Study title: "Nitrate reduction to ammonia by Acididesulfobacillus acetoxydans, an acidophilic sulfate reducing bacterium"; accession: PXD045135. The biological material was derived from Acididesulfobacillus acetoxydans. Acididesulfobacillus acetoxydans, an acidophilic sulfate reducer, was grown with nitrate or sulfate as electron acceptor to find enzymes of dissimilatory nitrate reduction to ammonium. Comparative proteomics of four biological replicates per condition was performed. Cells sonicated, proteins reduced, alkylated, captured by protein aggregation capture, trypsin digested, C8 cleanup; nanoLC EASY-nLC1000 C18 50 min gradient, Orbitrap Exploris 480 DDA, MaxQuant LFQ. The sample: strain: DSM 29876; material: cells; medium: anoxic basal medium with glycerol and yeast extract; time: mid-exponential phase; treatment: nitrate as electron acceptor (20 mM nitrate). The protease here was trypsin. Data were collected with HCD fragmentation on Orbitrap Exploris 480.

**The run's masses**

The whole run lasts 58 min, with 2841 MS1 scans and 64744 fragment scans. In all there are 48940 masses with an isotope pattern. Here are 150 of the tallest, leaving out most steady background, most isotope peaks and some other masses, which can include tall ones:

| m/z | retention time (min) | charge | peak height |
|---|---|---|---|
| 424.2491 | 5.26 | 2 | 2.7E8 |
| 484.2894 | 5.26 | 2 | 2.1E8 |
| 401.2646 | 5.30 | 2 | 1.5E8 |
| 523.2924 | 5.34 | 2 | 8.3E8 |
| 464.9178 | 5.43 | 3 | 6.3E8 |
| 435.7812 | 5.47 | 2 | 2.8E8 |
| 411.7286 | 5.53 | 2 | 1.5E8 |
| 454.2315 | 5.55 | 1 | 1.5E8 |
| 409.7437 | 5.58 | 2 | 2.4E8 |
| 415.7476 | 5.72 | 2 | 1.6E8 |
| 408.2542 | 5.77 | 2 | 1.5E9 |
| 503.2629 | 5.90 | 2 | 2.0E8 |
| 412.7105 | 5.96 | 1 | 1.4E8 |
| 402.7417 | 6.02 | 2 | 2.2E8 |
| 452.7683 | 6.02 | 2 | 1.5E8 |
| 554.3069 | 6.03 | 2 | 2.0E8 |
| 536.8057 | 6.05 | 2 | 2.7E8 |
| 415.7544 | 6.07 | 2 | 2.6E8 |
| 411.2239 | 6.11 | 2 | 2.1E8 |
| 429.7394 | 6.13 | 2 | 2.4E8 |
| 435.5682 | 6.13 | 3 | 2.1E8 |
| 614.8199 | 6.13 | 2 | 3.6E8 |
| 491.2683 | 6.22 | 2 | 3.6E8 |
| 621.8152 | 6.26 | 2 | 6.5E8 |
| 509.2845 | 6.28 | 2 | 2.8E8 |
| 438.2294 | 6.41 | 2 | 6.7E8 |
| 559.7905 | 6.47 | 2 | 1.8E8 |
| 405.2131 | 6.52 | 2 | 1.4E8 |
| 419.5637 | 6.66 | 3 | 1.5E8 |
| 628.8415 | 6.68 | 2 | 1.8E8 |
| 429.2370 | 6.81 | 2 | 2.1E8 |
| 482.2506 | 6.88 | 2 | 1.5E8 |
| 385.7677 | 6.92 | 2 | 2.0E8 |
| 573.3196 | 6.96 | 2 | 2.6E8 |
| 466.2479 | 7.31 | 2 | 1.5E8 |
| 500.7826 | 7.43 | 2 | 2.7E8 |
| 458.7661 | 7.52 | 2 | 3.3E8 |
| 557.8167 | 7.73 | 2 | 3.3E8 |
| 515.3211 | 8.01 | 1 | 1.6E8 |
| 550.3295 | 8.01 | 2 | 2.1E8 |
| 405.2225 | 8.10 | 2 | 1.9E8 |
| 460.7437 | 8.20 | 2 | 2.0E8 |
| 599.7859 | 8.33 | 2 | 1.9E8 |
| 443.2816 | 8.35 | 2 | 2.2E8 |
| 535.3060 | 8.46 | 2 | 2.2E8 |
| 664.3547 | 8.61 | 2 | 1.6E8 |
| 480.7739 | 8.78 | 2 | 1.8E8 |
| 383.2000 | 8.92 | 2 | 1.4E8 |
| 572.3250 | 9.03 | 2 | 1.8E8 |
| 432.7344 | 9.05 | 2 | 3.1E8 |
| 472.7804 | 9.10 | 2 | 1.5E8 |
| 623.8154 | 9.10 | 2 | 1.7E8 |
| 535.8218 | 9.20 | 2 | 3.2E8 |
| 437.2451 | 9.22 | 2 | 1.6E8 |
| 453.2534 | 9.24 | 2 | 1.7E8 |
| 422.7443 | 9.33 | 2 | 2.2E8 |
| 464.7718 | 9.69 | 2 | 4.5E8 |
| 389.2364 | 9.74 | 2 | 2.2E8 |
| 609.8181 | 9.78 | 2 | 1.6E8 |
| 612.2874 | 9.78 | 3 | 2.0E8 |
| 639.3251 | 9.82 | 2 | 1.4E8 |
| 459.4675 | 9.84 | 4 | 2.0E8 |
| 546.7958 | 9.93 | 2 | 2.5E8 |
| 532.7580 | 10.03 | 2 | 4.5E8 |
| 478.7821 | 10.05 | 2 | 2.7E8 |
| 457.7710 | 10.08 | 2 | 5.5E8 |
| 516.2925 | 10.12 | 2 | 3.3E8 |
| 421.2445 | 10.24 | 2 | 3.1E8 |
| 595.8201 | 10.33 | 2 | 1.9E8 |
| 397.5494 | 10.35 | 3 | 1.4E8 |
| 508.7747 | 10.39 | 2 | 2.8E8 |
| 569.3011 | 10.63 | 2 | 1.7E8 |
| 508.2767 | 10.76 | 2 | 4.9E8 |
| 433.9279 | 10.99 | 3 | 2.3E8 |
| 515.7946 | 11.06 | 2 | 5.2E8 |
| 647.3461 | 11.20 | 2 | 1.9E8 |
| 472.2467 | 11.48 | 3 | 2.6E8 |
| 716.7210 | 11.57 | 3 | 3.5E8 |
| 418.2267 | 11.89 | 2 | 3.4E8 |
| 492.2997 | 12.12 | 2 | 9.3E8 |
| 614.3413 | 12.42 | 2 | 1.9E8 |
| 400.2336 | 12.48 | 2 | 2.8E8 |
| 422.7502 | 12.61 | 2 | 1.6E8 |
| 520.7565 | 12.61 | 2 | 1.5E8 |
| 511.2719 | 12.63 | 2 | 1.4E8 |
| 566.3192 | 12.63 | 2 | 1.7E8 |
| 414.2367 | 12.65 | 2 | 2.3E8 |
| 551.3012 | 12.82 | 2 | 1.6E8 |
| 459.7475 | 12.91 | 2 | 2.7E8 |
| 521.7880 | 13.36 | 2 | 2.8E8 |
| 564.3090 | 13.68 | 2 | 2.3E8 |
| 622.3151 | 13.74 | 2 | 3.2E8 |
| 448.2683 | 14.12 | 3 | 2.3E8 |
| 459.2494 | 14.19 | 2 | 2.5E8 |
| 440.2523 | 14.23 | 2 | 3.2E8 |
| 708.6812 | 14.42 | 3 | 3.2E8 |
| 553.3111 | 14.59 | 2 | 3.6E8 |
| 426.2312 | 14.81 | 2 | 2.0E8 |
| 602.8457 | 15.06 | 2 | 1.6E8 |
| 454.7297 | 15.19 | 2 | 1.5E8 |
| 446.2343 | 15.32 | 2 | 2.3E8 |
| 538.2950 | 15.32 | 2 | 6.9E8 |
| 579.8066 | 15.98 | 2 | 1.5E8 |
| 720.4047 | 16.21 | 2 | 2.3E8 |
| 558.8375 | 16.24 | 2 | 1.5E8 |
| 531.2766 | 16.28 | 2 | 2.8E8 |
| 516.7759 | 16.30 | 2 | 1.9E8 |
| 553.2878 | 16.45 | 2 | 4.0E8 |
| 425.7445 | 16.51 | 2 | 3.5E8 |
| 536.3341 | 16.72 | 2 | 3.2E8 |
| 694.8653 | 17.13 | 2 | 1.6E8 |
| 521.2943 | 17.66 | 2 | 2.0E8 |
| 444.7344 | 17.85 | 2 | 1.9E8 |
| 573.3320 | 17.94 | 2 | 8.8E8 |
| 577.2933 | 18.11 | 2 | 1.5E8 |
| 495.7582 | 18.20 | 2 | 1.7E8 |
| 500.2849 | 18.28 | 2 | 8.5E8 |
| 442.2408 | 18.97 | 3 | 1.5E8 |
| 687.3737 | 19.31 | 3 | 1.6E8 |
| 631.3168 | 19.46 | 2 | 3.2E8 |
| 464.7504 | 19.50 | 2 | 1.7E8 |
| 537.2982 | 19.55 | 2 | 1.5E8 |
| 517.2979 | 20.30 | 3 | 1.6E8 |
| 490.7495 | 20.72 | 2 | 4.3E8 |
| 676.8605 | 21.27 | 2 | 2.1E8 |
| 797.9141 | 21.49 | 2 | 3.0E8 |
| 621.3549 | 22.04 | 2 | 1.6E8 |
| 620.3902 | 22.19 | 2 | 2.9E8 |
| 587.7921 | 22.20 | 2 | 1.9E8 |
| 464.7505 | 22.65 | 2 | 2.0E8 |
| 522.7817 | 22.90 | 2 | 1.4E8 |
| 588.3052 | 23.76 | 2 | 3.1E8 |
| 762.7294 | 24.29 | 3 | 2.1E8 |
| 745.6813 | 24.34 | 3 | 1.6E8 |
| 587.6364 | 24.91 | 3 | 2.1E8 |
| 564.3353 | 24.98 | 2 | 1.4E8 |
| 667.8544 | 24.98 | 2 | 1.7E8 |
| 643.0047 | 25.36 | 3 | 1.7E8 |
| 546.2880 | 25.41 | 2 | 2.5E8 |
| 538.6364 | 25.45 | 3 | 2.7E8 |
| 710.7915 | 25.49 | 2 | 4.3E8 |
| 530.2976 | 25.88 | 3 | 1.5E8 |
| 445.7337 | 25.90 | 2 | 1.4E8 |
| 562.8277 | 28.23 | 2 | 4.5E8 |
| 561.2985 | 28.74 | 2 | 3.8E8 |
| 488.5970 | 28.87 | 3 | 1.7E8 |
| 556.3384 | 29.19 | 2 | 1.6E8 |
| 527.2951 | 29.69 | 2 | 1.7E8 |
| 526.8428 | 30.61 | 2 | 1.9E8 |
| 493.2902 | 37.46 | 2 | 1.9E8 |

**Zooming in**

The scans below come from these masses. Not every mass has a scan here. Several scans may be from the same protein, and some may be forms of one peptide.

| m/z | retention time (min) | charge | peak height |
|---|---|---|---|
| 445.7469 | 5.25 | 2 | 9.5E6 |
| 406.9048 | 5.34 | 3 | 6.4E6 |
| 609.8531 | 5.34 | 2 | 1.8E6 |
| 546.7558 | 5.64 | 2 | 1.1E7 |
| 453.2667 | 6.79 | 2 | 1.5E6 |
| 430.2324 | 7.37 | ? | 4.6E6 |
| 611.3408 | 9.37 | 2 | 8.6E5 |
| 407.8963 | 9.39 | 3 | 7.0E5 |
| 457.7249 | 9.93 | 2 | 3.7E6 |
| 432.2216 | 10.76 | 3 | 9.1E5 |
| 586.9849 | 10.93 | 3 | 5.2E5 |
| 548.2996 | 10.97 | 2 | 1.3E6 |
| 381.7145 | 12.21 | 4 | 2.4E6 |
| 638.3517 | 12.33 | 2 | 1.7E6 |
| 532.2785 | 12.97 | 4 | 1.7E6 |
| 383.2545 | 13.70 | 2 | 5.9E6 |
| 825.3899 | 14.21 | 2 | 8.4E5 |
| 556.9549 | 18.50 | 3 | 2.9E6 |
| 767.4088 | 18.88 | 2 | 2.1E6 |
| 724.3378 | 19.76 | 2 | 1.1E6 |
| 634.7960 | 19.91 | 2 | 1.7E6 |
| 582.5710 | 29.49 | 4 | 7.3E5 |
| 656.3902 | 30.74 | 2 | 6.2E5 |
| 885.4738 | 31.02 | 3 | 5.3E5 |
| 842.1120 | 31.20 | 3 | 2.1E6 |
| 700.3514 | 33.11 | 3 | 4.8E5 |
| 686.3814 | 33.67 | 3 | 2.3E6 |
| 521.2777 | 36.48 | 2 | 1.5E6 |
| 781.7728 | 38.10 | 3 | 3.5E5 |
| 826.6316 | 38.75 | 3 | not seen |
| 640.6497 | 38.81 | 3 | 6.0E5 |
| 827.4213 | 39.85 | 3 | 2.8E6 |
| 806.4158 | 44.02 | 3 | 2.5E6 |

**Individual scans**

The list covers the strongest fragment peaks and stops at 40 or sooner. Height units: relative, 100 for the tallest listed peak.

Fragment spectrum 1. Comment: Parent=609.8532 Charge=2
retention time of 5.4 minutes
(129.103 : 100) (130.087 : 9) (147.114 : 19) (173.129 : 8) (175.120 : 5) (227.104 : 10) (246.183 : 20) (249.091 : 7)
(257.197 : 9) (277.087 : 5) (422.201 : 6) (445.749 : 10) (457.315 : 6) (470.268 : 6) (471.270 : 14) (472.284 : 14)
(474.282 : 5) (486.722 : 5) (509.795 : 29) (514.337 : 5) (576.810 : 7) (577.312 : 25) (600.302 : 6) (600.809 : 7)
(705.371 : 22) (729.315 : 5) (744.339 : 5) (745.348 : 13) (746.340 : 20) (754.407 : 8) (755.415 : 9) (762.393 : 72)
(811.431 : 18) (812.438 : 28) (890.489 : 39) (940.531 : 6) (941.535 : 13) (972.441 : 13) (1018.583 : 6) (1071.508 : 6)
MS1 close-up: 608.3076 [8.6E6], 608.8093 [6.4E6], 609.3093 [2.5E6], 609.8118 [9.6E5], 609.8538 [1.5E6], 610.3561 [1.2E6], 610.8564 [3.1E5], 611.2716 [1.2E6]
Candidate: SLKKGPYAQAR
Probability: 99%
Ions assigned:
y(1)	175.120
y(6)	705.371
y(7)	762.393
y(8)	890.489
y(8)++	445.749
y(9)	1018.583
y(9)++	509.795
b(4)	457.315
b(5)	514.337
a(2)	173.129

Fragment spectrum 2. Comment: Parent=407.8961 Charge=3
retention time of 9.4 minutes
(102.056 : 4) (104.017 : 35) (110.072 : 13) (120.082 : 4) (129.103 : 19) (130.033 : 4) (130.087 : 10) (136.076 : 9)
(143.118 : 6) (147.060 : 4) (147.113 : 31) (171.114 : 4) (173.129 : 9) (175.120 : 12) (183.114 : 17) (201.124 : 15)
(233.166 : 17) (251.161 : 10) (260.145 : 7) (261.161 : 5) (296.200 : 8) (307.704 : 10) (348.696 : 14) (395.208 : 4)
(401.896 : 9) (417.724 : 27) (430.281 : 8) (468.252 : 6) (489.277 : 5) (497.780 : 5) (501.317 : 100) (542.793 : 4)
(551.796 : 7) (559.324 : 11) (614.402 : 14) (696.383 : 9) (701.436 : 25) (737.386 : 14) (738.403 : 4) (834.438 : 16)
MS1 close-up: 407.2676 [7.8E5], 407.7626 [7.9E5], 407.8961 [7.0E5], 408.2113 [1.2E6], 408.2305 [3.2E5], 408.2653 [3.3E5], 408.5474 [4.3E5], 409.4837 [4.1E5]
Candidate: QVNAIHEGVVR
Probability: 99%
Ions assigned:
y(1)	175.120
y(4)	430.281
y(5)	559.324
y(6)	696.383
y(6)++	348.696
y(9)++	497.780
b(4)-H2O	395.208
precursor-H2O+++	401.896
imm E	102.056
imm H	110.072

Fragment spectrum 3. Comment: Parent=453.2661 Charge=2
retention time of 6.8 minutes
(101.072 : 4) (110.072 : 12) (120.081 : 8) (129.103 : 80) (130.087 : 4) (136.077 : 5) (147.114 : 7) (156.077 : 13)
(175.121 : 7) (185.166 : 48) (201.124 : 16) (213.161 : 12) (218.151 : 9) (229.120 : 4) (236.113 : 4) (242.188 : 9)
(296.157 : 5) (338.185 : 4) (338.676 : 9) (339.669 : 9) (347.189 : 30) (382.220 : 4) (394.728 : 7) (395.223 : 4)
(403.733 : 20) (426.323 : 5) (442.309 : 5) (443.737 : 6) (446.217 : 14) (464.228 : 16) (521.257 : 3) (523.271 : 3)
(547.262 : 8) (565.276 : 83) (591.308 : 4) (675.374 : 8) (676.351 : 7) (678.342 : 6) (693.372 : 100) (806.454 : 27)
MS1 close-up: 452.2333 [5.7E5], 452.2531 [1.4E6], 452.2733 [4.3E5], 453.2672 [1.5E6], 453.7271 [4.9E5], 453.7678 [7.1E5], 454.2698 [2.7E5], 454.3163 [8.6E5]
Candidate: VLKTW[+15.9949]SR
Probability: 75%
Ions assigned:
y(1)	175.121
y(3)	464.228
y(4)	565.276
y(5)	693.372
y(5)++	347.189
y(6)	806.454
y(6)++	403.733
b(2)	213.161
b(4)	442.309
y(3)-H2O	446.217
y(4)-H2O	547.262
y(5)-NH3	676.351
y(5)-H2O++	338.185
y(5)-NH3++	338.676
y(6)-H2O++	394.728
y(6)-NH3++	395.223
a(2)	185.166
internal LK	242.188

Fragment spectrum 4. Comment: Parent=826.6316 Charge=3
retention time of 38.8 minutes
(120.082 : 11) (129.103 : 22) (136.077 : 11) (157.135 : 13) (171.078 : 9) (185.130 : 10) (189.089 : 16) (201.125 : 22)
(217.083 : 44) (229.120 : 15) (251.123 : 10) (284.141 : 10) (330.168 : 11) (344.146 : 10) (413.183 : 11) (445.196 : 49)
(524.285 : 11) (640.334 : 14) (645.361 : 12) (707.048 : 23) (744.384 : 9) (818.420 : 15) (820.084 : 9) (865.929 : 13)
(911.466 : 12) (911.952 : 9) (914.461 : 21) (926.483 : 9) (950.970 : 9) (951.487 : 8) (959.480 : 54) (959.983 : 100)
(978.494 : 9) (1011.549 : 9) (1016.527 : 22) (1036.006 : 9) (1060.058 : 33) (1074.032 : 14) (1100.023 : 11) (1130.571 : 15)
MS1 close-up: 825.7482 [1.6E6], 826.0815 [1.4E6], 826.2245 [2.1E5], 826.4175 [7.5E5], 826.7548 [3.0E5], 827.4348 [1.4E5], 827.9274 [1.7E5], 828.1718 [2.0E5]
Candidate: unassigned

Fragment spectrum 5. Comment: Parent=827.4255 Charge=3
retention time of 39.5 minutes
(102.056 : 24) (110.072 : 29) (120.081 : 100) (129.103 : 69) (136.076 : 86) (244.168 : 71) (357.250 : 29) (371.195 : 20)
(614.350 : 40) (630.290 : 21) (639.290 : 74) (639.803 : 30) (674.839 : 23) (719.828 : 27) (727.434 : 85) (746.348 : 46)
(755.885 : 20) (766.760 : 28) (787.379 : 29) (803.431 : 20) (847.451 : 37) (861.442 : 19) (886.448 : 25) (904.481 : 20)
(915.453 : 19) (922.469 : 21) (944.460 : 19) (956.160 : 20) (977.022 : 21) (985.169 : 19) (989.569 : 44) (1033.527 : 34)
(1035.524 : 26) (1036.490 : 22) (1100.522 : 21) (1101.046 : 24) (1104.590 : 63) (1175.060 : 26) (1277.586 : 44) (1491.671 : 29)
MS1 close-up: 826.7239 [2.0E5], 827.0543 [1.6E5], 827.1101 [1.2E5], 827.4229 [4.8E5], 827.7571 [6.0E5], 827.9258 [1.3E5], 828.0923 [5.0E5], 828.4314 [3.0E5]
Candidate: FSLGRQNTEEDVDYVLEQLPK
Probability: 99%
Ions assigned:
y(2)	244.168
y(3)	357.250
y(5)	614.350
y(6)	727.434
y(8)	989.569
y(9)	1104.590
b(7)	803.431
b(8)	904.481
b(9)	1033.527
b(11)	1277.586
b(11)++	639.290
b(13)	1491.671
b(13)++	746.348
y(1)-H2O	129.103
b(8)-H2O	886.448
b(11)-H2O++	630.290
internal LEQ	371.195
imm E	102.056
imm F	120.081
imm Y	136.076

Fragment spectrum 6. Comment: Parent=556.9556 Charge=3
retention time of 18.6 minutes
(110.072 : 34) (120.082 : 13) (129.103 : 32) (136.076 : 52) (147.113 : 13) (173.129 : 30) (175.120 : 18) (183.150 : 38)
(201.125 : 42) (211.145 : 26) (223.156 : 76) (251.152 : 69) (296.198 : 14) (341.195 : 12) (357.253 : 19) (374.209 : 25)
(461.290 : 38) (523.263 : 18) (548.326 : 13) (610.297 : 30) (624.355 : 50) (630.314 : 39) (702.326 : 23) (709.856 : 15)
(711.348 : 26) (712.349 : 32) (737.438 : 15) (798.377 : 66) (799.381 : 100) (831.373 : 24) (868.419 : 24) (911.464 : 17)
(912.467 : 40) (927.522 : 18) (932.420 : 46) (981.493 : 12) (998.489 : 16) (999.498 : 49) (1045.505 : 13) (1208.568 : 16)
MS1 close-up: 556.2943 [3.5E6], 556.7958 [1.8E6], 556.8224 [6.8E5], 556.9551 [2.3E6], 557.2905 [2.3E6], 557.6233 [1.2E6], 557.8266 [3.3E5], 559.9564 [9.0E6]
Candidate: HIPIYLTEDM[+15.9949]VGHK
Probability: 99%
Ions assigned:
y(1)	147.113
y(3)	341.195
y(6)	702.326
y(7)	831.373
y(8)	932.420
y(9)	1045.505
y(10)	1208.568
y(12)++	709.856
b(2)	251.152
b(4)	461.290
b(5)	624.355
b(6)	737.438
y(1)-H2O	129.103
y(8)-CH4SO	868.419
a(2)	223.156
internal PIY	374.209
imm H	110.072
imm Y	136.076

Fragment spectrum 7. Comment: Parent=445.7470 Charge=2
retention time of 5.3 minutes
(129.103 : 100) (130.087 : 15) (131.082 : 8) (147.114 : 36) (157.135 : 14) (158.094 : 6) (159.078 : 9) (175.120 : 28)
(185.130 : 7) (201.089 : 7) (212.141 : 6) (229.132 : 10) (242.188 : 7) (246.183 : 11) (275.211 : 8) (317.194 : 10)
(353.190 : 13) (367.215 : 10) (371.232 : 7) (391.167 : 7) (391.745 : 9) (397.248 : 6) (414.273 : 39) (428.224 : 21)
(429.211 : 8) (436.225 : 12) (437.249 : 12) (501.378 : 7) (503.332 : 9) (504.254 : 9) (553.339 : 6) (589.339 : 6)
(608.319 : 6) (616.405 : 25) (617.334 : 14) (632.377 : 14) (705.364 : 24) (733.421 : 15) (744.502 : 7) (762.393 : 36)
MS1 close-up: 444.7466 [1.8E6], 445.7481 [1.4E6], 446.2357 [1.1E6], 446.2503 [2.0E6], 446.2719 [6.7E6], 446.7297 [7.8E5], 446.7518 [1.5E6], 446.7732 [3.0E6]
Against scan 1, the neutral mass is about 328.21 Da lighter. Recurring here: that scan's y(1), y(6) and y(7).
Candidate: KGPYAQAR
Probability: 98%
Ions assigned:
y(1)	175.120
y(5)	608.319
y(6)	705.364
y(6)++	353.190
y(7)	762.393
y(1)-NH3	158.094
y(2)-NH3	229.132
b(4)-NH3	429.211

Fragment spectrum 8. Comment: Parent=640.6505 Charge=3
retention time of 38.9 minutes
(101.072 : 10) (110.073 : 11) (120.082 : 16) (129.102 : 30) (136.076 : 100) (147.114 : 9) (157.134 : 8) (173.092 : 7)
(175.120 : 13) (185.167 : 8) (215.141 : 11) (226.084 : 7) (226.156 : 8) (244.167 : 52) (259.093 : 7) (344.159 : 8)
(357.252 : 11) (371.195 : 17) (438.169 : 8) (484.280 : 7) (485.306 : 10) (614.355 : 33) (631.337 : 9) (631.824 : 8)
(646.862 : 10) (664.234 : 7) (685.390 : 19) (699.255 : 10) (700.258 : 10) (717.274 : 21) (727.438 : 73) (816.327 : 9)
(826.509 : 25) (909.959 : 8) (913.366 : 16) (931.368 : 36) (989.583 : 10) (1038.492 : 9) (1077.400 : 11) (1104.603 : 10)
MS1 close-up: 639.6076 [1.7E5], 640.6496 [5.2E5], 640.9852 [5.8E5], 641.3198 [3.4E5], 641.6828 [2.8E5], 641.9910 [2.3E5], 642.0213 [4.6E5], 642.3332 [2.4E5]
Compared with scan 5, this peptide measures about 560.33 Da lighter. Shared peaks include scan 5's y(2), y(3), y(5), y(6), y(8) and y(9). Moved by the same mass: that scan's b(8) to 344.159 (b(3) here), b(11) to 717.274 (b(6) here), b(13) to 931.368 (b(8) here).
Candidate: QNTEEDVDYVLEQLPK
Probability: 99%
Ions assigned:
y(1)	147.114
y(2)	244.167
y(3)	357.252
y(4)	485.306
y(5)	614.355
y(6)	727.438
y(7)	826.509
y(8)	989.583
y(9)	1104.603
b(3)	344.159
b(6)	717.274
b(8)	931.368
y(1)-H2O	129.102
y(2)-H2O	226.156
b(2)-NH3	226.084
b(6)-H2O	699.255
b(8)-H2O	913.366
b(9)-NH3	1077.400
a(1)	101.072
internal EE	259.093
internal LEQ	371.195
internal LEQL	484.280
imm Y	136.076

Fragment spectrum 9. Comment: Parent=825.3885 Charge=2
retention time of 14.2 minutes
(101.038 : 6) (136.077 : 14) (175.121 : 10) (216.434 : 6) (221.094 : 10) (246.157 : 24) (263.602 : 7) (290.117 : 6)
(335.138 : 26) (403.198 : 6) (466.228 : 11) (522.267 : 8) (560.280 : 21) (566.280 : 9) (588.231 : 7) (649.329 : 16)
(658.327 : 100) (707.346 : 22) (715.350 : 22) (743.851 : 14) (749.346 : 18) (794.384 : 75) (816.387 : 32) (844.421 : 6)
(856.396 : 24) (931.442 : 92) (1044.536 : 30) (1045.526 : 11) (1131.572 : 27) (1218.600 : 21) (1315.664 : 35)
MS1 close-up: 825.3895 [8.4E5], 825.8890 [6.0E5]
Candidate: YGNPSSIHSFGQEAR
Probability: 99%
Ions assigned:
y(1)	175.121
y(2)	246.157
y(5)	560.280
y(6)	707.346
y(7)	794.384
y(8)	931.442
y(8)++	466.228
y(9)	1044.536
y(10)	1131.572
y(10)++	566.280
y(11)	1218.600
y(12)	1315.664
y(12)++	658.327
y(13)++	715.350
y(14)++	743.851
b(2)	221.094
b(3)	335.138
b(8)	856.396
y(12)-H2O++	649.329
b(6)-H2O	588.231
precursor-H2O++	816.387
internal PSSIH	522.267
imm Y	136.077

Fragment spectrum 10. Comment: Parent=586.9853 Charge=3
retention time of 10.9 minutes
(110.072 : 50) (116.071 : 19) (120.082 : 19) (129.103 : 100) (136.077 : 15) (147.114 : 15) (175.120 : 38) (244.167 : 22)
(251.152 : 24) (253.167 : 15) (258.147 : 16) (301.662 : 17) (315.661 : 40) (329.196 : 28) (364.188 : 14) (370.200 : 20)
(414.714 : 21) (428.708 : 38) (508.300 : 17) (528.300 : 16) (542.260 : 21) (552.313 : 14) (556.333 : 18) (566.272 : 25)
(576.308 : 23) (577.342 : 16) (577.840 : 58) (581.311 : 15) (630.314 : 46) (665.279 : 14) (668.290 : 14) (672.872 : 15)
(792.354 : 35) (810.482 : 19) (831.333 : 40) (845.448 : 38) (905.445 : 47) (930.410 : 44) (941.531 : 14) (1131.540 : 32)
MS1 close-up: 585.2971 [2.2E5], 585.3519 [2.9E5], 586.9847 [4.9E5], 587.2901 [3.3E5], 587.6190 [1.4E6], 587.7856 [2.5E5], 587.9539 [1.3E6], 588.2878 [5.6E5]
Candidate: LLQRVEAMNQSGEKR
Probability: 90%
Ions assigned:
y(1)	175.120
y(5)	576.308
b(7)	810.482
b(8)	941.531
y(10)-H2O	1131.540
y(10)-H2O++	566.272
precursor-NH3+++	581.311

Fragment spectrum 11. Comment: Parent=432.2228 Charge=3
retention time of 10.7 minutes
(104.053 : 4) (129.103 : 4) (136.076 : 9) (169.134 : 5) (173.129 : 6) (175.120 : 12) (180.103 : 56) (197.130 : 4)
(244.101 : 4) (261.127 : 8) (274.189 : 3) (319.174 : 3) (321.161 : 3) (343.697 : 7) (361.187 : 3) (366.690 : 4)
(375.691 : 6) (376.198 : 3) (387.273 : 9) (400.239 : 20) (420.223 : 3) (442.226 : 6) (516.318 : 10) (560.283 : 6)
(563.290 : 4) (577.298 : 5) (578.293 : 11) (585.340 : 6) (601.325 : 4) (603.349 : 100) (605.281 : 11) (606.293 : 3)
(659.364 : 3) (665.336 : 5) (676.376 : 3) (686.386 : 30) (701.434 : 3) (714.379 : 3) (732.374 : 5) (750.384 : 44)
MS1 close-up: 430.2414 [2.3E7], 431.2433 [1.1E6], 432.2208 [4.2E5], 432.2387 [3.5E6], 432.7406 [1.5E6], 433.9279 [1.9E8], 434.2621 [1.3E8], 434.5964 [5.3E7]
Candidate: no peptide assigned

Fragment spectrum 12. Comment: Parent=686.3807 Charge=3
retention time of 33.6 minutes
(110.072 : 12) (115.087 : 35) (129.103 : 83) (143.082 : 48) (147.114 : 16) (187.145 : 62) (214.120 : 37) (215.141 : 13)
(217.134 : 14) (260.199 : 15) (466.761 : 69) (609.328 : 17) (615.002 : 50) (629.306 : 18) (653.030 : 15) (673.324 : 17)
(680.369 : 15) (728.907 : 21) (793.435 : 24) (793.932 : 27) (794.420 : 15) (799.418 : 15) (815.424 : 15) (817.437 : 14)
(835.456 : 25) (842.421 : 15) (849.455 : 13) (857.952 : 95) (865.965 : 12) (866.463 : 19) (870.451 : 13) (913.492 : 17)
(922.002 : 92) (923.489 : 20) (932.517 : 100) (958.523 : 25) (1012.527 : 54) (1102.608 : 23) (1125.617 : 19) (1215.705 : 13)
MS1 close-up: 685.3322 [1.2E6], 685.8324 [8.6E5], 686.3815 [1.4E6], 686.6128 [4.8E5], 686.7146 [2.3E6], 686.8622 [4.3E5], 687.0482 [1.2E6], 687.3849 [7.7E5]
Candidate: AAALGYSHALGIPFEEGLIK
Probability: 99%
Ions assigned:
y(1)	147.114
y(2)	260.199
y(3)++	187.145
y(7)	835.456
y(8)	932.517
y(8)++	466.761
y(11)	1215.705
y(16)++	865.965
b(2)	143.082
b(3)	214.120
b(9)	842.421
b(11)	1012.527
b(12)	1125.617
y(1)-H2O	129.103
a(2)	115.087
precursor-H2O+++	680.369
internal PFEEGL	673.324
imm H	110.072
y(16)++ iso1	866.463

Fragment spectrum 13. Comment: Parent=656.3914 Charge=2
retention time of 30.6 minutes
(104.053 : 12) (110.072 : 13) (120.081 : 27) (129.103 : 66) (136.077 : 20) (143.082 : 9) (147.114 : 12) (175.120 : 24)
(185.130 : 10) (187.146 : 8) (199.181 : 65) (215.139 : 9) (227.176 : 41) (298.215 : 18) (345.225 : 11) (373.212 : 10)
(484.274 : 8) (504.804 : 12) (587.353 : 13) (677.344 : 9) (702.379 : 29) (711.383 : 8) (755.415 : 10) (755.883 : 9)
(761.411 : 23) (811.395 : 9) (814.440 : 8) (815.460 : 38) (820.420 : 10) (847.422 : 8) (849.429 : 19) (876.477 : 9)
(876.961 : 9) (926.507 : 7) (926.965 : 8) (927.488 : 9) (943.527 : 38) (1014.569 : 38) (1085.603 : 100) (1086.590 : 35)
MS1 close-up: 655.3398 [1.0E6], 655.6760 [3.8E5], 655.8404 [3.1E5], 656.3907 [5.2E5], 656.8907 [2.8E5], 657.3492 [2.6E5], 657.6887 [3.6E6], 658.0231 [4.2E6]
Candidate: LIAAQLDLEGIR
Probability: 99%
Ions assigned:
y(1)	175.120
y(3)	345.225
y(5)	587.353
y(6)	702.379
y(7)	815.460
y(8)	943.527
y(9)	1014.569
y(10)	1085.603
b(2)	227.176
b(3)	298.215
y(8)-NH3	926.507
a(2)	199.181
internal AA	143.082
internal IA	185.130

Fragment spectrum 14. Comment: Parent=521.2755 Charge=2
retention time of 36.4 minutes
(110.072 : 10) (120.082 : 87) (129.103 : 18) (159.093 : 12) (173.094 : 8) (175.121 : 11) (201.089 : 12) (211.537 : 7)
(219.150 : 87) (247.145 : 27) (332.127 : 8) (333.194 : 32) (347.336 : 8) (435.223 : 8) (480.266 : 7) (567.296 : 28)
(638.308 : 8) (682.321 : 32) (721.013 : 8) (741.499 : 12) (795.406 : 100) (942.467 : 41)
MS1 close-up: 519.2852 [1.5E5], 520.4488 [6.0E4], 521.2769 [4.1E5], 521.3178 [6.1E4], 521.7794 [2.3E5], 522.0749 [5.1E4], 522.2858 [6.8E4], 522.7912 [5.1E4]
Candidate: VFLDSFWK
Probability: 99%
Ions assigned:
y(2)	333.194
y(3)	480.266
y(4)	567.296
y(5)	682.321
y(6)	795.406
y(7)	942.467
b(2)	247.145
y(1)-H2O	129.103
a(2)	219.150
imm F	120.082
imm W	159.093

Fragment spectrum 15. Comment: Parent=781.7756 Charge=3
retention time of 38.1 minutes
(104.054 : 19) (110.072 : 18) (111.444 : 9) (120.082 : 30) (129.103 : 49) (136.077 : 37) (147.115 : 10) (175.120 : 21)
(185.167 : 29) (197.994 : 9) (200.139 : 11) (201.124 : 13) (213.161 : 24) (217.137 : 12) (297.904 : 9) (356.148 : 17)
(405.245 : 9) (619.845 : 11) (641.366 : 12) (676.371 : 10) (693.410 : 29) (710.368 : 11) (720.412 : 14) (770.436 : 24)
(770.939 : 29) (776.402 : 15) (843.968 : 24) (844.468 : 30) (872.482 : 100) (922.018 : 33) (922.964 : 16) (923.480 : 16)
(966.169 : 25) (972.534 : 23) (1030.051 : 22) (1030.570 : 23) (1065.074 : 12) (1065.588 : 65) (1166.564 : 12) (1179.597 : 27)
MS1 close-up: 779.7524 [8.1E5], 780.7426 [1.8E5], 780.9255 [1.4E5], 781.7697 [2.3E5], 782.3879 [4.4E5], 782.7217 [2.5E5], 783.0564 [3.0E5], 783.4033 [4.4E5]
Candidate: no peptide assigned

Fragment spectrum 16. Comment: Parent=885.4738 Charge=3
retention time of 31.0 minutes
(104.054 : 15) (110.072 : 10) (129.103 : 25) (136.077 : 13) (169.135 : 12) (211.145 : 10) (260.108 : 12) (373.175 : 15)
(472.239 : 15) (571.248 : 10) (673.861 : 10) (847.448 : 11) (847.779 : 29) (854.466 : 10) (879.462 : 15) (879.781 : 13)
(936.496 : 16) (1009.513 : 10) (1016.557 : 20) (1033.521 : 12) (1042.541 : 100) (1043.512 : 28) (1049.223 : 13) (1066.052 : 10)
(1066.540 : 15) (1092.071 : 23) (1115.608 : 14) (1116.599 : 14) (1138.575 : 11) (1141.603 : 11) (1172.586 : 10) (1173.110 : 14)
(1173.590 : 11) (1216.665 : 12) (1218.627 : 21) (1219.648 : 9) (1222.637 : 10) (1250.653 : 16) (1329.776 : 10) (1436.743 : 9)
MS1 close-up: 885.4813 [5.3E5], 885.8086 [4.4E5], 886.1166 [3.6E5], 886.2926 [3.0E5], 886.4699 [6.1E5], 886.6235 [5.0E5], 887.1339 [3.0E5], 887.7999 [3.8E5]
Candidate: IPVNVNDLN[+0.9840]VDMLTVSSHKIYGPK
Probability: 50%
Other possibilities: IPVN[+0.9840]VNDLNVDMLTVSSHKIYGPK, 20%; IPVNVN[+0.9840]DLNVDMLTVSSHKIYGPK, 15%
Ions assigned (first sequence):
y(9)	1016.557
y(10)	1115.608
y(11)	1216.665
y(12)	1329.776
y(18)++	1009.513
y(19)++	1066.540
y(21)++	1173.110
y(22)++	1222.637
y(23)+++	847.779
b(2)	211.145
y(1)-H2O	129.103
precursor-H2O+++	879.462
precursor-NH3+++	879.781
imm M	104.054
imm H	110.072
imm Y	136.077

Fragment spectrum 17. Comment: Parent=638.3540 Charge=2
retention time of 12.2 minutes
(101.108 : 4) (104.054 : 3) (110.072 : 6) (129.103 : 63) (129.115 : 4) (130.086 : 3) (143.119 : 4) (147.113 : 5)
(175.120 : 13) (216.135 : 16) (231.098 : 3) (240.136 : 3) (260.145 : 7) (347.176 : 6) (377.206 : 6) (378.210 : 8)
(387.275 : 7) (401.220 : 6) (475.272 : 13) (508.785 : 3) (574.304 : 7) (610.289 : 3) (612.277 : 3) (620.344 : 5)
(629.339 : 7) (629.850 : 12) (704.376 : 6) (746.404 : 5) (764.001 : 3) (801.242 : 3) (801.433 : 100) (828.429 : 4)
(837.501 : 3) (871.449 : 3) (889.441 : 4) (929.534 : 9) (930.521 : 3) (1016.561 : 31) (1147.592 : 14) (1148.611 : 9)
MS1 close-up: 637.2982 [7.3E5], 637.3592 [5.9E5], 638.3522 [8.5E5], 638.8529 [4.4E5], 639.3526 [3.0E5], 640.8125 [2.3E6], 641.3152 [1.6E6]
Candidate: KMSKPAMDVLR
Probability: 99%
Ions assigned:
y(1)	175.120
y(3)	387.275
y(6)	704.376
y(7)	801.433
y(7)++	401.220
y(8)	929.534
y(9)	1016.561
y(9)++	508.785
y(10)	1147.592
y(10)++	574.304
b(2)	260.145
b(3)	347.176
b(4)	475.272
b(8)	889.441
a(1)	101.108
precursor-H2O++	629.339
internal SK	216.135
imm M	104.054
imm R	129.115

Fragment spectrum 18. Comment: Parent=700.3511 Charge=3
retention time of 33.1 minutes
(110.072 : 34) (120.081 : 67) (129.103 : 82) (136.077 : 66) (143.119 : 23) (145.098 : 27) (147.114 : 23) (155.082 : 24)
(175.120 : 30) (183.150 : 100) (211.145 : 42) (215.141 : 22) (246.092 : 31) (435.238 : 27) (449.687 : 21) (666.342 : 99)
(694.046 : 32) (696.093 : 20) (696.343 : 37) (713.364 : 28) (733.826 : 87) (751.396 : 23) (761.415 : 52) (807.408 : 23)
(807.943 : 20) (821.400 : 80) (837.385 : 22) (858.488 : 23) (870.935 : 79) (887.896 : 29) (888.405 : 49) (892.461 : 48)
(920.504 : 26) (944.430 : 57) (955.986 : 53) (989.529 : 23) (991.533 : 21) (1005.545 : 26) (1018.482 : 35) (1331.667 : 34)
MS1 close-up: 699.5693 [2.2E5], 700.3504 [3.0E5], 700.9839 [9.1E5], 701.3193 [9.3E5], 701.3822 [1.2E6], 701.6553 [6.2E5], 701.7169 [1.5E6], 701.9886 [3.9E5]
Candidate: GMGLVSEVFSDRIMSQTGGK
Probability: 90%
Ions assigned:
y(1)	147.114
y(13)++	713.364
y(15)++	821.400
y(16)++	870.935
y(18)++	955.986
b(3)	246.092
y(1)-H2O	129.103
imm F	120.081

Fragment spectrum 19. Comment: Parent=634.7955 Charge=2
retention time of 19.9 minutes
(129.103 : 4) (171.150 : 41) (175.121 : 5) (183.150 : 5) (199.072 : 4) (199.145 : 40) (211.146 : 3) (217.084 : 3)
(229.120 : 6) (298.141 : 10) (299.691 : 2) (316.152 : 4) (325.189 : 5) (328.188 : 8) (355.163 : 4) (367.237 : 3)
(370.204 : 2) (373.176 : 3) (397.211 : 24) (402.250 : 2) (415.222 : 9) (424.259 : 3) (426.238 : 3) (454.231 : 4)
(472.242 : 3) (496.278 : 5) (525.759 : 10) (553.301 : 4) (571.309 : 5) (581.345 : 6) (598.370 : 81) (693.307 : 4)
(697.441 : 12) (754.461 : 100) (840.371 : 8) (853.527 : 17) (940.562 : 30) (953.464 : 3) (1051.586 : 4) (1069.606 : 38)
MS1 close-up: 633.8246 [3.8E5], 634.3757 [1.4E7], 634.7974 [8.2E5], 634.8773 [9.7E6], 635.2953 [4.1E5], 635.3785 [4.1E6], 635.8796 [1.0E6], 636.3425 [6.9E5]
Candidate: MSPLFDQM[+15.9949]QR
Probability: 90%
Ions assigned:
y(1)	175.121
y(5)	693.307
y(6)	840.371
y(7)	953.464
y(8)++	525.759
Probably mixed in: VVESVGVPVQVR (2+), giving b(2) 199.145, b(3) 328.188, y(3) 402.250, b(4) 415.222, y(5) 598.370, y(6) 697.441, y(7) 754.461, y(8) 853.527, y(9) 940.562, y(10) 1069.606

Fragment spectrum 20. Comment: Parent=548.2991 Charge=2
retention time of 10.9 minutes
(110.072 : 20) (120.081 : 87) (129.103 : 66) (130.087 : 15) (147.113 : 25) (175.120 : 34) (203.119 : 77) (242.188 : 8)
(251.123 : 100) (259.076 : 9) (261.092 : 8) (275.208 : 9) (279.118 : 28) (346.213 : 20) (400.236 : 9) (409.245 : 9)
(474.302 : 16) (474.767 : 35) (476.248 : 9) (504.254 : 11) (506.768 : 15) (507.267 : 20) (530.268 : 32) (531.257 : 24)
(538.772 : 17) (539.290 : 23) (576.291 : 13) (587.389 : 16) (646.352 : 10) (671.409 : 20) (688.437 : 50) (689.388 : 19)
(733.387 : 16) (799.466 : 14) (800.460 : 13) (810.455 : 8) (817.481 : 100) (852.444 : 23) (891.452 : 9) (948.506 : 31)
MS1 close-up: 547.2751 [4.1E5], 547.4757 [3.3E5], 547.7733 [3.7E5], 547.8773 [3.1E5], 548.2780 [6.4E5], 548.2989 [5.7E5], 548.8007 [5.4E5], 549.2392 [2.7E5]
Candidate: FMETLKAQK
Probability: 99%
Ions assigned:
y(1)	147.113
y(3)	346.213
y(4)	474.302
y(5)	587.389
y(6)	688.437
y(7)	817.481
y(7)++	409.245
y(8)++	474.767
b(2)	279.118
y(1)-H2O	129.103
y(1)-NH3	130.087
y(6)-NH3	671.409
y(7)-H2O	799.466
y(7)-NH3	800.460
y(7)-H2O++	400.236
a(2)	251.123
precursor-H2O++	539.290
internal LK	242.188
internal ME	261.092
imm F	120.081

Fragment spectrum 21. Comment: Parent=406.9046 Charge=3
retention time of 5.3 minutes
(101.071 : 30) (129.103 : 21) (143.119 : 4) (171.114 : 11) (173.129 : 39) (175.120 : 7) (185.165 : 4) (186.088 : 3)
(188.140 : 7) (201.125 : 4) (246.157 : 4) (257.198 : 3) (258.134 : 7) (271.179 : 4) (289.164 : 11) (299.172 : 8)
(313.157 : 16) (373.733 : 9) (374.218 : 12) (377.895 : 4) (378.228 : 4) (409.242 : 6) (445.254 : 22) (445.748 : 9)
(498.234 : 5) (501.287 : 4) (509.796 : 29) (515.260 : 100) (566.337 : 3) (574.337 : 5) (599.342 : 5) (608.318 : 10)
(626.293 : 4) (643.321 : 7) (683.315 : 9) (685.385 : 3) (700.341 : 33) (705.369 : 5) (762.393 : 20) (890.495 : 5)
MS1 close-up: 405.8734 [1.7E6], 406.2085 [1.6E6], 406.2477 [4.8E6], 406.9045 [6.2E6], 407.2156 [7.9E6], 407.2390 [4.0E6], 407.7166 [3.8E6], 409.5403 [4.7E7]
Same neutral mass as scan 1, in a different charge state and at about the same time. Recurring here: scan 1's y(1), y(6), y(7), y(8), y(8)++ and y(9)++.
Candidate: SLKKGPYAQAR
Probability: 99%
Ions assigned:
y(1)	175.120
y(2)	246.157
y(3)	374.218
y(4)	445.254
y(5)	608.318
y(6)	705.369
y(7)	762.393
y(8)	890.495
y(8)++	445.748
y(9)++	509.796
y(10)++	566.337
y(10)+++	377.895
b(2)	201.125
y(9)-NH3++	501.287
a(2)	173.129
imm Q	101.071
y(10)+++ iso1	378.228

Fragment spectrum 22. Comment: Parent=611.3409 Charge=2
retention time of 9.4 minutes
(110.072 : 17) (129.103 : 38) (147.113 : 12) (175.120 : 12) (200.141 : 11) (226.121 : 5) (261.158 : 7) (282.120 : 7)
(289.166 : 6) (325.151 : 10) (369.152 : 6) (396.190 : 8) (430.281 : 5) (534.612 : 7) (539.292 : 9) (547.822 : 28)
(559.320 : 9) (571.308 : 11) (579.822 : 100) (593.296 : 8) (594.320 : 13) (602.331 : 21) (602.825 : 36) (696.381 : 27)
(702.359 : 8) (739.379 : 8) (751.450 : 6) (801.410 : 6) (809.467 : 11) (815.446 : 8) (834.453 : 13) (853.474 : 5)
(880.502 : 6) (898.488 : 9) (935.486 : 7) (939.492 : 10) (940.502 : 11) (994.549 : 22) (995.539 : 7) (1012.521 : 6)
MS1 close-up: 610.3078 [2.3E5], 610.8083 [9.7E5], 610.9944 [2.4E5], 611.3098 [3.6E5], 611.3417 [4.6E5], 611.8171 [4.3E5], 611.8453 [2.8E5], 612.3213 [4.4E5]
Same neutral mass as scan 2, at another charge and at about the same time. The peaks in common include that scan's y(1), y(4), y(5) and y(6).
Candidate: QVNAIHEGVVR
Probability: 99%
Ions assigned:
y(1)	175.120
y(4)	430.281
y(5)	559.320
y(6)	696.381
y(7)	809.467
y(8)	880.502
y(9)	994.549
b(3)-NH3	325.151
b(4)-NH3	396.190
a(2)	200.141
precursor-H2O++	602.331
precursor-NH3++	602.825
imm H	110.072

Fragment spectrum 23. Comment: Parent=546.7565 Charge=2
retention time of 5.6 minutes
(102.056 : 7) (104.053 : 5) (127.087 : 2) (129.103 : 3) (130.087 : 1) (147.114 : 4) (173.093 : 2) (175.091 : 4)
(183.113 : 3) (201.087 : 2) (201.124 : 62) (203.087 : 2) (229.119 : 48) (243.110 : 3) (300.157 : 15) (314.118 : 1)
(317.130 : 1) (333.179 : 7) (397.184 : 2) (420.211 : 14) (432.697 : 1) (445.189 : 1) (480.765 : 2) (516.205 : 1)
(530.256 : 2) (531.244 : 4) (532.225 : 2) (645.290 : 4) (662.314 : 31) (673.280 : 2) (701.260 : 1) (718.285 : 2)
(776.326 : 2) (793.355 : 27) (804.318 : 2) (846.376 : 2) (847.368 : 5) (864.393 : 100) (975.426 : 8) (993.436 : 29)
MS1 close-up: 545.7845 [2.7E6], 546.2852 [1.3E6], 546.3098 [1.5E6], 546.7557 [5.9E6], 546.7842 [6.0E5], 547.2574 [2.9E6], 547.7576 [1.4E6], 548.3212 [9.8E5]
Candidate: VEAMNQSGEK
Probability: 99%
Ions assigned:
y(1)	147.114
y(3)	333.179
y(4)	420.211
y(6)	662.314
y(7)	793.355
y(7)++	397.184
y(8)	864.393
y(8)++	432.697
y(9)	993.436
b(2)	229.119
b(3)	300.157
y(1)-H2O	129.103
y(1)-NH3	130.087
y(5)-H2O	530.256
y(5)-NH3	531.244
y(6)-NH3	645.290
y(7)-NH3	776.326
y(8)-H2O	846.376
y(8)-NH3	847.368
y(9)-H2O	975.426
a(2)	201.124
internal EA-CO	173.093
internal AM-CO	175.091
internal EA	201.087
internal AM	203.087
internal NQ	243.110
internal AMN	317.130
internal AMNQ	445.189
imm E	102.056
imm M	104.053

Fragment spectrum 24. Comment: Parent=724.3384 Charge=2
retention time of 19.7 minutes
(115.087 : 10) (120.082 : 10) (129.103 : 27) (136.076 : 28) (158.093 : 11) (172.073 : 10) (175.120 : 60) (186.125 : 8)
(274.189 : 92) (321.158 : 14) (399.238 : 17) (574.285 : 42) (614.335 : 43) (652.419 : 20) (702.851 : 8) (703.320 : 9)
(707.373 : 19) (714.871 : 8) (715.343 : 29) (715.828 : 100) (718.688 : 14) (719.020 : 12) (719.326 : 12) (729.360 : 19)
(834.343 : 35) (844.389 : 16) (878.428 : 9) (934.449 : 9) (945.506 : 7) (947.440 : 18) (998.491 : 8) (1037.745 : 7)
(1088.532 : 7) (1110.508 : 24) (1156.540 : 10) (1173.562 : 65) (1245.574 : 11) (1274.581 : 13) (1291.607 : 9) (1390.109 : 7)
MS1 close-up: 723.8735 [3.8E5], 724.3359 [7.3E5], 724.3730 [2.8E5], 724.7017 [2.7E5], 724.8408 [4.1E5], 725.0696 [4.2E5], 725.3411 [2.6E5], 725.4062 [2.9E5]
Candidate: NGEFRDDLYYR
Probability: 99%
Ions assigned:
y(1)	175.120
y(4)	614.335
y(5)	729.360
y(6)	844.389
y(8)++	574.285
b(2)	172.073
b(6)	719.326
b(7)	834.343
b(8)	947.440
b(9)	1110.508
y(1)-NH3	158.093
y(2)-NH3	321.158
precursor-H2O++	715.343
precursor-NH3++	715.828
imm F	120.082
imm Y	136.076

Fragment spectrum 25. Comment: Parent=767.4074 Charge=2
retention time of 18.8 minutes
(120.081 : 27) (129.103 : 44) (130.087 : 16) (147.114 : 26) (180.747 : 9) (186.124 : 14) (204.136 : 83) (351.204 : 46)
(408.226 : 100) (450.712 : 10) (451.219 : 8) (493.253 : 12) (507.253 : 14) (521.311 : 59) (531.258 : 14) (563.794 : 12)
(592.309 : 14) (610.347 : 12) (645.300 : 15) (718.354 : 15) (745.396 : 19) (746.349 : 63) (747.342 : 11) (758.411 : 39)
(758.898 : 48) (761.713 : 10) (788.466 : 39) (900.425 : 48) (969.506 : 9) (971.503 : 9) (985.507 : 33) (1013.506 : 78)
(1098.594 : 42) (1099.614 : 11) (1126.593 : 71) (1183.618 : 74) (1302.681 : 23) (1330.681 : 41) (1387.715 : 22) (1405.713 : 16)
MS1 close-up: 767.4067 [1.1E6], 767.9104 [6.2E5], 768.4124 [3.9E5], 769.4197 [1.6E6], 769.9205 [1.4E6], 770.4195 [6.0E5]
Candidate: RSGTENTPGIIGFGK
Probability: 99%
Ions assigned:
y(1)	147.114
y(2)	204.136
y(3)	351.204
y(4)	408.226
y(5)	521.311
y(8)	788.466
b(5)	531.258
b(6)	645.300
b(7)	746.349
b(9)	900.425
b(9)++	450.712
b(10)	1013.506
b(10)++	507.253
b(11)	1126.593
b(11)++	563.794
b(12)	1183.618
b(12)++	592.309
b(13)	1330.681
b(14)	1387.715
y(1)-H2O	129.103
y(1)-NH3	130.087
y(2)-H2O	186.124
a(7)	718.354
a(10)	985.507
a(11)	1098.594
a(13)	1302.681
precursor-H2O++	758.411
precursor-NH3++	758.898
imm F	120.081

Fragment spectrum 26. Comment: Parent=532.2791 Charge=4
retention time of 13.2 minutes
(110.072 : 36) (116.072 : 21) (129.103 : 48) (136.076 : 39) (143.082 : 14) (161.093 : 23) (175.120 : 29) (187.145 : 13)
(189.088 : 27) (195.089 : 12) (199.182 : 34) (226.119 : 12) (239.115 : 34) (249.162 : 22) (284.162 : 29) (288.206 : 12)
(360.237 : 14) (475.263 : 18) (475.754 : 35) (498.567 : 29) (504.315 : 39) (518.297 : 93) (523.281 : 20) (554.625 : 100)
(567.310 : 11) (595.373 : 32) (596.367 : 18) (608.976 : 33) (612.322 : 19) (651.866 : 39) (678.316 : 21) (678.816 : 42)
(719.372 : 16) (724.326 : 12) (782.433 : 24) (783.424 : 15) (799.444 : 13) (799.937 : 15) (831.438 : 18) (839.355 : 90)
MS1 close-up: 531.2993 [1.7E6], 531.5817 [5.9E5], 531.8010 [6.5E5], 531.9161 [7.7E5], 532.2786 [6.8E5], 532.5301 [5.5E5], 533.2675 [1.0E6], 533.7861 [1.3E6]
Candidate: STIYPQM[+15.9949]VGHTIAVHDGRK
Probability: 90%
Ions assigned:
y(3)	360.237
y(4)	475.263
y(5)	612.322
y(7)	782.433
y(10)++	567.310
y(15)++	831.438
y(15)+++	554.625
y(16)+++	608.976
b(2)	189.088
y(1)-H2O	129.103
b(3)-H2O	284.162
a(2)	161.093
imm H	110.072
imm Y	136.076

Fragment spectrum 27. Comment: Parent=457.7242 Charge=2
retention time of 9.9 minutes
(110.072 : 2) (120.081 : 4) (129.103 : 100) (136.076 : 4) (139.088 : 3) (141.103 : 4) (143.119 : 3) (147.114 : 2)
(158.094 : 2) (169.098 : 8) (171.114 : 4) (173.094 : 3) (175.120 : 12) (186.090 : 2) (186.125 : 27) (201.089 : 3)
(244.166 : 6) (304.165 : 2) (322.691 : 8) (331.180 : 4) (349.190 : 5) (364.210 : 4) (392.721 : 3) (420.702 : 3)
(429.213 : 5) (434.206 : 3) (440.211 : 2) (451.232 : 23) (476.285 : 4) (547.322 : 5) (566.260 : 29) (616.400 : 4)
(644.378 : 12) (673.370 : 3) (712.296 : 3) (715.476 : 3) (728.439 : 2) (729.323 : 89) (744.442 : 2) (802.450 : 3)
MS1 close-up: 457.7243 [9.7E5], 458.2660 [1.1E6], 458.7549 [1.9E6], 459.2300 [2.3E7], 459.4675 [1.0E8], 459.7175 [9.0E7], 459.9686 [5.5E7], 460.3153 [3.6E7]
Candidate: GKYDFER
Probability: 99%
Ions assigned:
y(1)	175.120
y(2)	304.165
y(3)	451.232
y(4)	566.260
y(5)	729.323
y(6)++	429.213
b(2)	186.125
b(3)	349.190
y(1)-NH3	158.094
y(3)-NH3	434.206
y(5)-NH3	712.296
y(6)-NH3++	420.702
b(2)-NH3	169.098
b(3)-H2O	331.180
imm F	120.081
imm Y	136.076
Probably mixed in: LGTPAVTTR (2+), giving b(2) 171.114, y(4) 476.285, y(5) 547.322, y(6) 644.378, y(8) 802.450

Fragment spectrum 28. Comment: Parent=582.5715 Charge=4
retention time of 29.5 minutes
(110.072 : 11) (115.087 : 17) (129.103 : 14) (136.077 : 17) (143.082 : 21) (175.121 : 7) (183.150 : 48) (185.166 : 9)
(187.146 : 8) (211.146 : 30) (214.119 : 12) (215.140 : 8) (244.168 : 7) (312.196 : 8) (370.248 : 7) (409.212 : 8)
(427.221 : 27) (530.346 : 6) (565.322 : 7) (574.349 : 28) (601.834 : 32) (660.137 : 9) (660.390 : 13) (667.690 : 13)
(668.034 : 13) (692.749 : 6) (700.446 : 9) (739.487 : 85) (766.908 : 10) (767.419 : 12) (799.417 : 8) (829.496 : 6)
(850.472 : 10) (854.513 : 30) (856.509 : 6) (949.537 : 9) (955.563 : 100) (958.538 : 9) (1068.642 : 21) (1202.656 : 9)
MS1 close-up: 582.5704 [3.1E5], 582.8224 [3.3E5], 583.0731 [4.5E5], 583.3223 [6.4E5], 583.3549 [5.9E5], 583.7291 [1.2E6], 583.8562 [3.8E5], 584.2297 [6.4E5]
Relative to scan 12, this peptide measures about 270.14 Da heavier. The peaks in common include scan 12's b(2) and b(3). Shifted by that mass, divided by the ion's charge: that scan's y(2) to 530.346 (y(4) here), y(8) to 1202.656 (y(10) here), y(8)++ to 601.834 (y(10)++ here).
Candidate: AAALGYSHALGIPFEEGLIKNR
Probability: 90%
Ions assigned:
y(1)	175.121
y(4)	530.346
y(6)	700.446
y(7)	829.496
y(8)	958.538
y(10)	1202.656
y(10)++	601.834
y(15)+++	565.322
y(18)+++	667.690
b(2)	143.082
b(3)	214.119
a(2)	115.087
imm H	110.072
imm Y	136.077

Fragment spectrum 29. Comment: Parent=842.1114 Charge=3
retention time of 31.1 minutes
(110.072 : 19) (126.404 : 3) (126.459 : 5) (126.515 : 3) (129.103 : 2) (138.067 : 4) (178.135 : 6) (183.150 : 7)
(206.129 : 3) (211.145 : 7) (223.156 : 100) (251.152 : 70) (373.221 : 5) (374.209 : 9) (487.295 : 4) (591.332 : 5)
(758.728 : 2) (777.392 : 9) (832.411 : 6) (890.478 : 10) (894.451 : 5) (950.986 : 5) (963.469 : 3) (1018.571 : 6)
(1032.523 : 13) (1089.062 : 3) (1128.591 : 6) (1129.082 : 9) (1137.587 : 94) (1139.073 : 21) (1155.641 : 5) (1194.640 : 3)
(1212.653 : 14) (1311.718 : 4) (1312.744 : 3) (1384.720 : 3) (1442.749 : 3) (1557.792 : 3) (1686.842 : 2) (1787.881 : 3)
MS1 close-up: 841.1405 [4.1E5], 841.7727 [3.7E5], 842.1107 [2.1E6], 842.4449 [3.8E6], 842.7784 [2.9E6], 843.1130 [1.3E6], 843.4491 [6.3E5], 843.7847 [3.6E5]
Relative to scan 6, this peptide measures about 855.47 Da heavier. Recurring here: that scan's b(2). Moved by the same mass, divided by the ion's charge: that scan's y(6) to 1557.792 (y(14) here), y(7) to 1686.842 (y(15) here), y(8) to 1787.881 (y(16) here), y(12)++ to 1137.587 (y(20)++ here).
Candidate: HIPIYLTEDMVGHKLGEFAPTR
Probability: 99%
Ions assigned:
y(3)	373.221
y(5)	591.332
y(7)	777.392
y(8)	890.478
y(9)	1018.571
y(10)	1155.641
y(11)	1212.653
y(12)	1311.718
y(14)	1557.792
y(15)	1686.842
y(16)	1787.881
y(16)++	894.451
y(17)++	950.986
y(18)++	1032.523
y(19)++	1089.062
y(20)++	1137.587
y(20)+++	758.728
b(2)	251.152
y(11)-H2O	1194.640
y(20)-H2O++	1128.591
y(20)-NH3++	1129.082
a(2)	223.156
internal IP-CO	183.150
internal IP	211.145
internal PIY	374.209
internal IPIY	487.295
imm H	110.072

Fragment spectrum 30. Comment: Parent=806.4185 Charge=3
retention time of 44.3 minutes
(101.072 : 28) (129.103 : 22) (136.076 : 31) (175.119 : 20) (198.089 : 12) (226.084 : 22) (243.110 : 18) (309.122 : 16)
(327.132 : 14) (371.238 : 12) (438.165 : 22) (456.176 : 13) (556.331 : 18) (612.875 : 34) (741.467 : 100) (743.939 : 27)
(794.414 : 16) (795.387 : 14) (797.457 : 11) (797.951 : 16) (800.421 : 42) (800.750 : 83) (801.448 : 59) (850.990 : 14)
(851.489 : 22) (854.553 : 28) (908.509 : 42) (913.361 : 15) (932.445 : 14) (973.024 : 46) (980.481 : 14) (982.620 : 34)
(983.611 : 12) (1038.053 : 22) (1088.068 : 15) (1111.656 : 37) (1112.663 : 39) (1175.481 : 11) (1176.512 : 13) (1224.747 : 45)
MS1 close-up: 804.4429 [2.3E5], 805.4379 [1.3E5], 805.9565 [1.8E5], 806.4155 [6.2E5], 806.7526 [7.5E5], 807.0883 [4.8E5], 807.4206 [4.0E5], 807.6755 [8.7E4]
Against scan 8, this peptide measures about 497.30 Da heavier. Moved by the same mass: that scan's y(2) to 741.467 (y(6) here), y(3) to 854.553 (y(7) here), y(4) to 982.620 (y(8) here), y(5) to 1111.656 (y(9) here), y(6) to 1224.747 (y(10) here).
Candidate: QNTEEDVDYVLEQLPKIVER
Probability: 99%
Ions assigned:
y(1)	175.119
y(6)	741.467
y(6)++	371.238
y(7)	854.553
y(8)	982.620
y(9)	1111.656
y(9)++	556.331
y(10)	1224.747
y(10)++	612.875
y(12)++	743.939
y(13)++	801.448
y(14)++	850.990
y(15)++	908.509
y(16)++	973.024
y(18)++	1088.068
b(2)	243.110
b(2)-NH3	226.084
b(3)-NH3	327.132
b(4)-NH3	456.176
b(8)-H2O	913.361
b(10)-H2O	1175.481
a(1)	101.072
precursor-H2O+++	800.421
precursor-NH3+++	800.750
imm Y	136.076
y(14)++ iso1	851.489
y(9) iso1	1112.663

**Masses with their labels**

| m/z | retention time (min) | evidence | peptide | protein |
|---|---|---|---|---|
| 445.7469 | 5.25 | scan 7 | KGPYAQAR | rpsS |
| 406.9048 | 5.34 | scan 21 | SLKKGPYAQAR | rpsS |
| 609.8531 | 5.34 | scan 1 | SLKKGPYAQAR | rpsS |
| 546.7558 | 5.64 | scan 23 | VEAMNQSGEK | rpsS |
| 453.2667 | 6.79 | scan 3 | VLKTW[+15.9949]SR (uncertain) | rpsS, if the peptide is right |
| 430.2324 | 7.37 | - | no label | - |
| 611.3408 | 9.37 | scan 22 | QVNAIHEGVVR | Methyltransferase (A0A8S0W2U9) |
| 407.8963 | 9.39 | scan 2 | QVNAIHEGVVR | Methyltransferase (A0A8S0W2U9) |
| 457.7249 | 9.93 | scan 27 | GKYDFER | purF |
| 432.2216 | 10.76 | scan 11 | no label | - |
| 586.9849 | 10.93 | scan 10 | LLQRVEAMNQSGEKR | rpsS |
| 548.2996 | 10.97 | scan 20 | FMETLKAQK | RNA polymerase sigma factor 54 interaction domain protein (A0A8S0X6T4) |
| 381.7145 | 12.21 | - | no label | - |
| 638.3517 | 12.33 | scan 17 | KMSKPAMDVLR | RNA polymerase sigma factor 54 interaction domain protein (A0A8S0X6T4) |
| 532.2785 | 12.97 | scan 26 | STIYPQM[+15.9949]VGHTIAVHDGRK | rpsS |
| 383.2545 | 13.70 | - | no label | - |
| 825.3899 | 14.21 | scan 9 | YGNPSSIHSFGQEAR | iscS |
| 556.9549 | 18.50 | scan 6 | HIPIYLTEDM[+15.9949]VGHK | rpsS |
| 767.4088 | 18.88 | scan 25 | RSGTENTPGIIGFGK | iscS |
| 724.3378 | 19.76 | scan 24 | NGEFRDDLYYR | RNA polymerase sigma factor 54 interaction domain protein (A0A8S0X6T4) |
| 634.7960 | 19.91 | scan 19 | MSPLFDQM[+15.9949]QR | iscS |
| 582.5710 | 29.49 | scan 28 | AAALGYSHALGIPFEEGLIKNR | purF |
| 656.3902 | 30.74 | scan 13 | LIAAQLDLEGIR | purF |
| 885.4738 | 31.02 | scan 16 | IPVNVNDLN[+0.9840]VDMLTVSSHKIYGPK (site uncertain) | iscS |
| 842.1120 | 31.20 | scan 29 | HIPIYLTEDMVGHKLGEFAPTR | rpsS |
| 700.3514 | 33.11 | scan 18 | GMGLVSEVFSDRIMSQTGGK | purF |
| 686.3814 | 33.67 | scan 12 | AAALGYSHALGIPFEEGLIK | purF |
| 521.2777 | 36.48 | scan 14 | VFLDSFWK | RNA polymerase sigma factor 54 interaction domain protein (A0A8S0X6T4) |
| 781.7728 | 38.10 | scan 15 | no label | - |
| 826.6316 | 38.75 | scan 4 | no label | - |
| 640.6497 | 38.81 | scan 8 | QNTEEDVDYVLEQLPK | iscS |
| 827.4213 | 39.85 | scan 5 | FSLGRQNTEEDVDYVLEQLPK | iscS |
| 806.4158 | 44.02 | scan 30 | QNTEEDVDYVLEQLPKIVER | iscS |

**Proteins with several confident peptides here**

- Scans 1, 6, 7, 10, 21, 23, 26 and 29: 7 peptides of Small ribosomal subunit protein uS19 (rpsS, A0A8S0Y1Z7). These scans cover residues 4-29 and 38-78 of its 93 residues. Scan 3 may belong here too.
- Scans 5, 8, 9, 16, 19, 25 and 30: 7 peptides of Cysteine desulfurase IscS (iscS, A0A8S0WNZ6). These scans cover residues 30-44, 184-207, 234-248, 353-377 and 381-390 of its 395 residues.
- Scans 12, 13, 18, 27 and 28: 5 peptides of Amidophosphoribosyltransferase (purF, A0A8S0X4Q0). These scans cover residues 57-76, 296-317, 404-415 and 458-464 of its 467 residues.
- Scans 14, 17, 20 and 24: 4 peptides of RNA polymerase sigma factor 54 interaction domain protein (DEACI_0791, A0A8S0X6T4). These scans cover residues 66-74, 304-314, 338-345 and 352-362 of its 461 residues.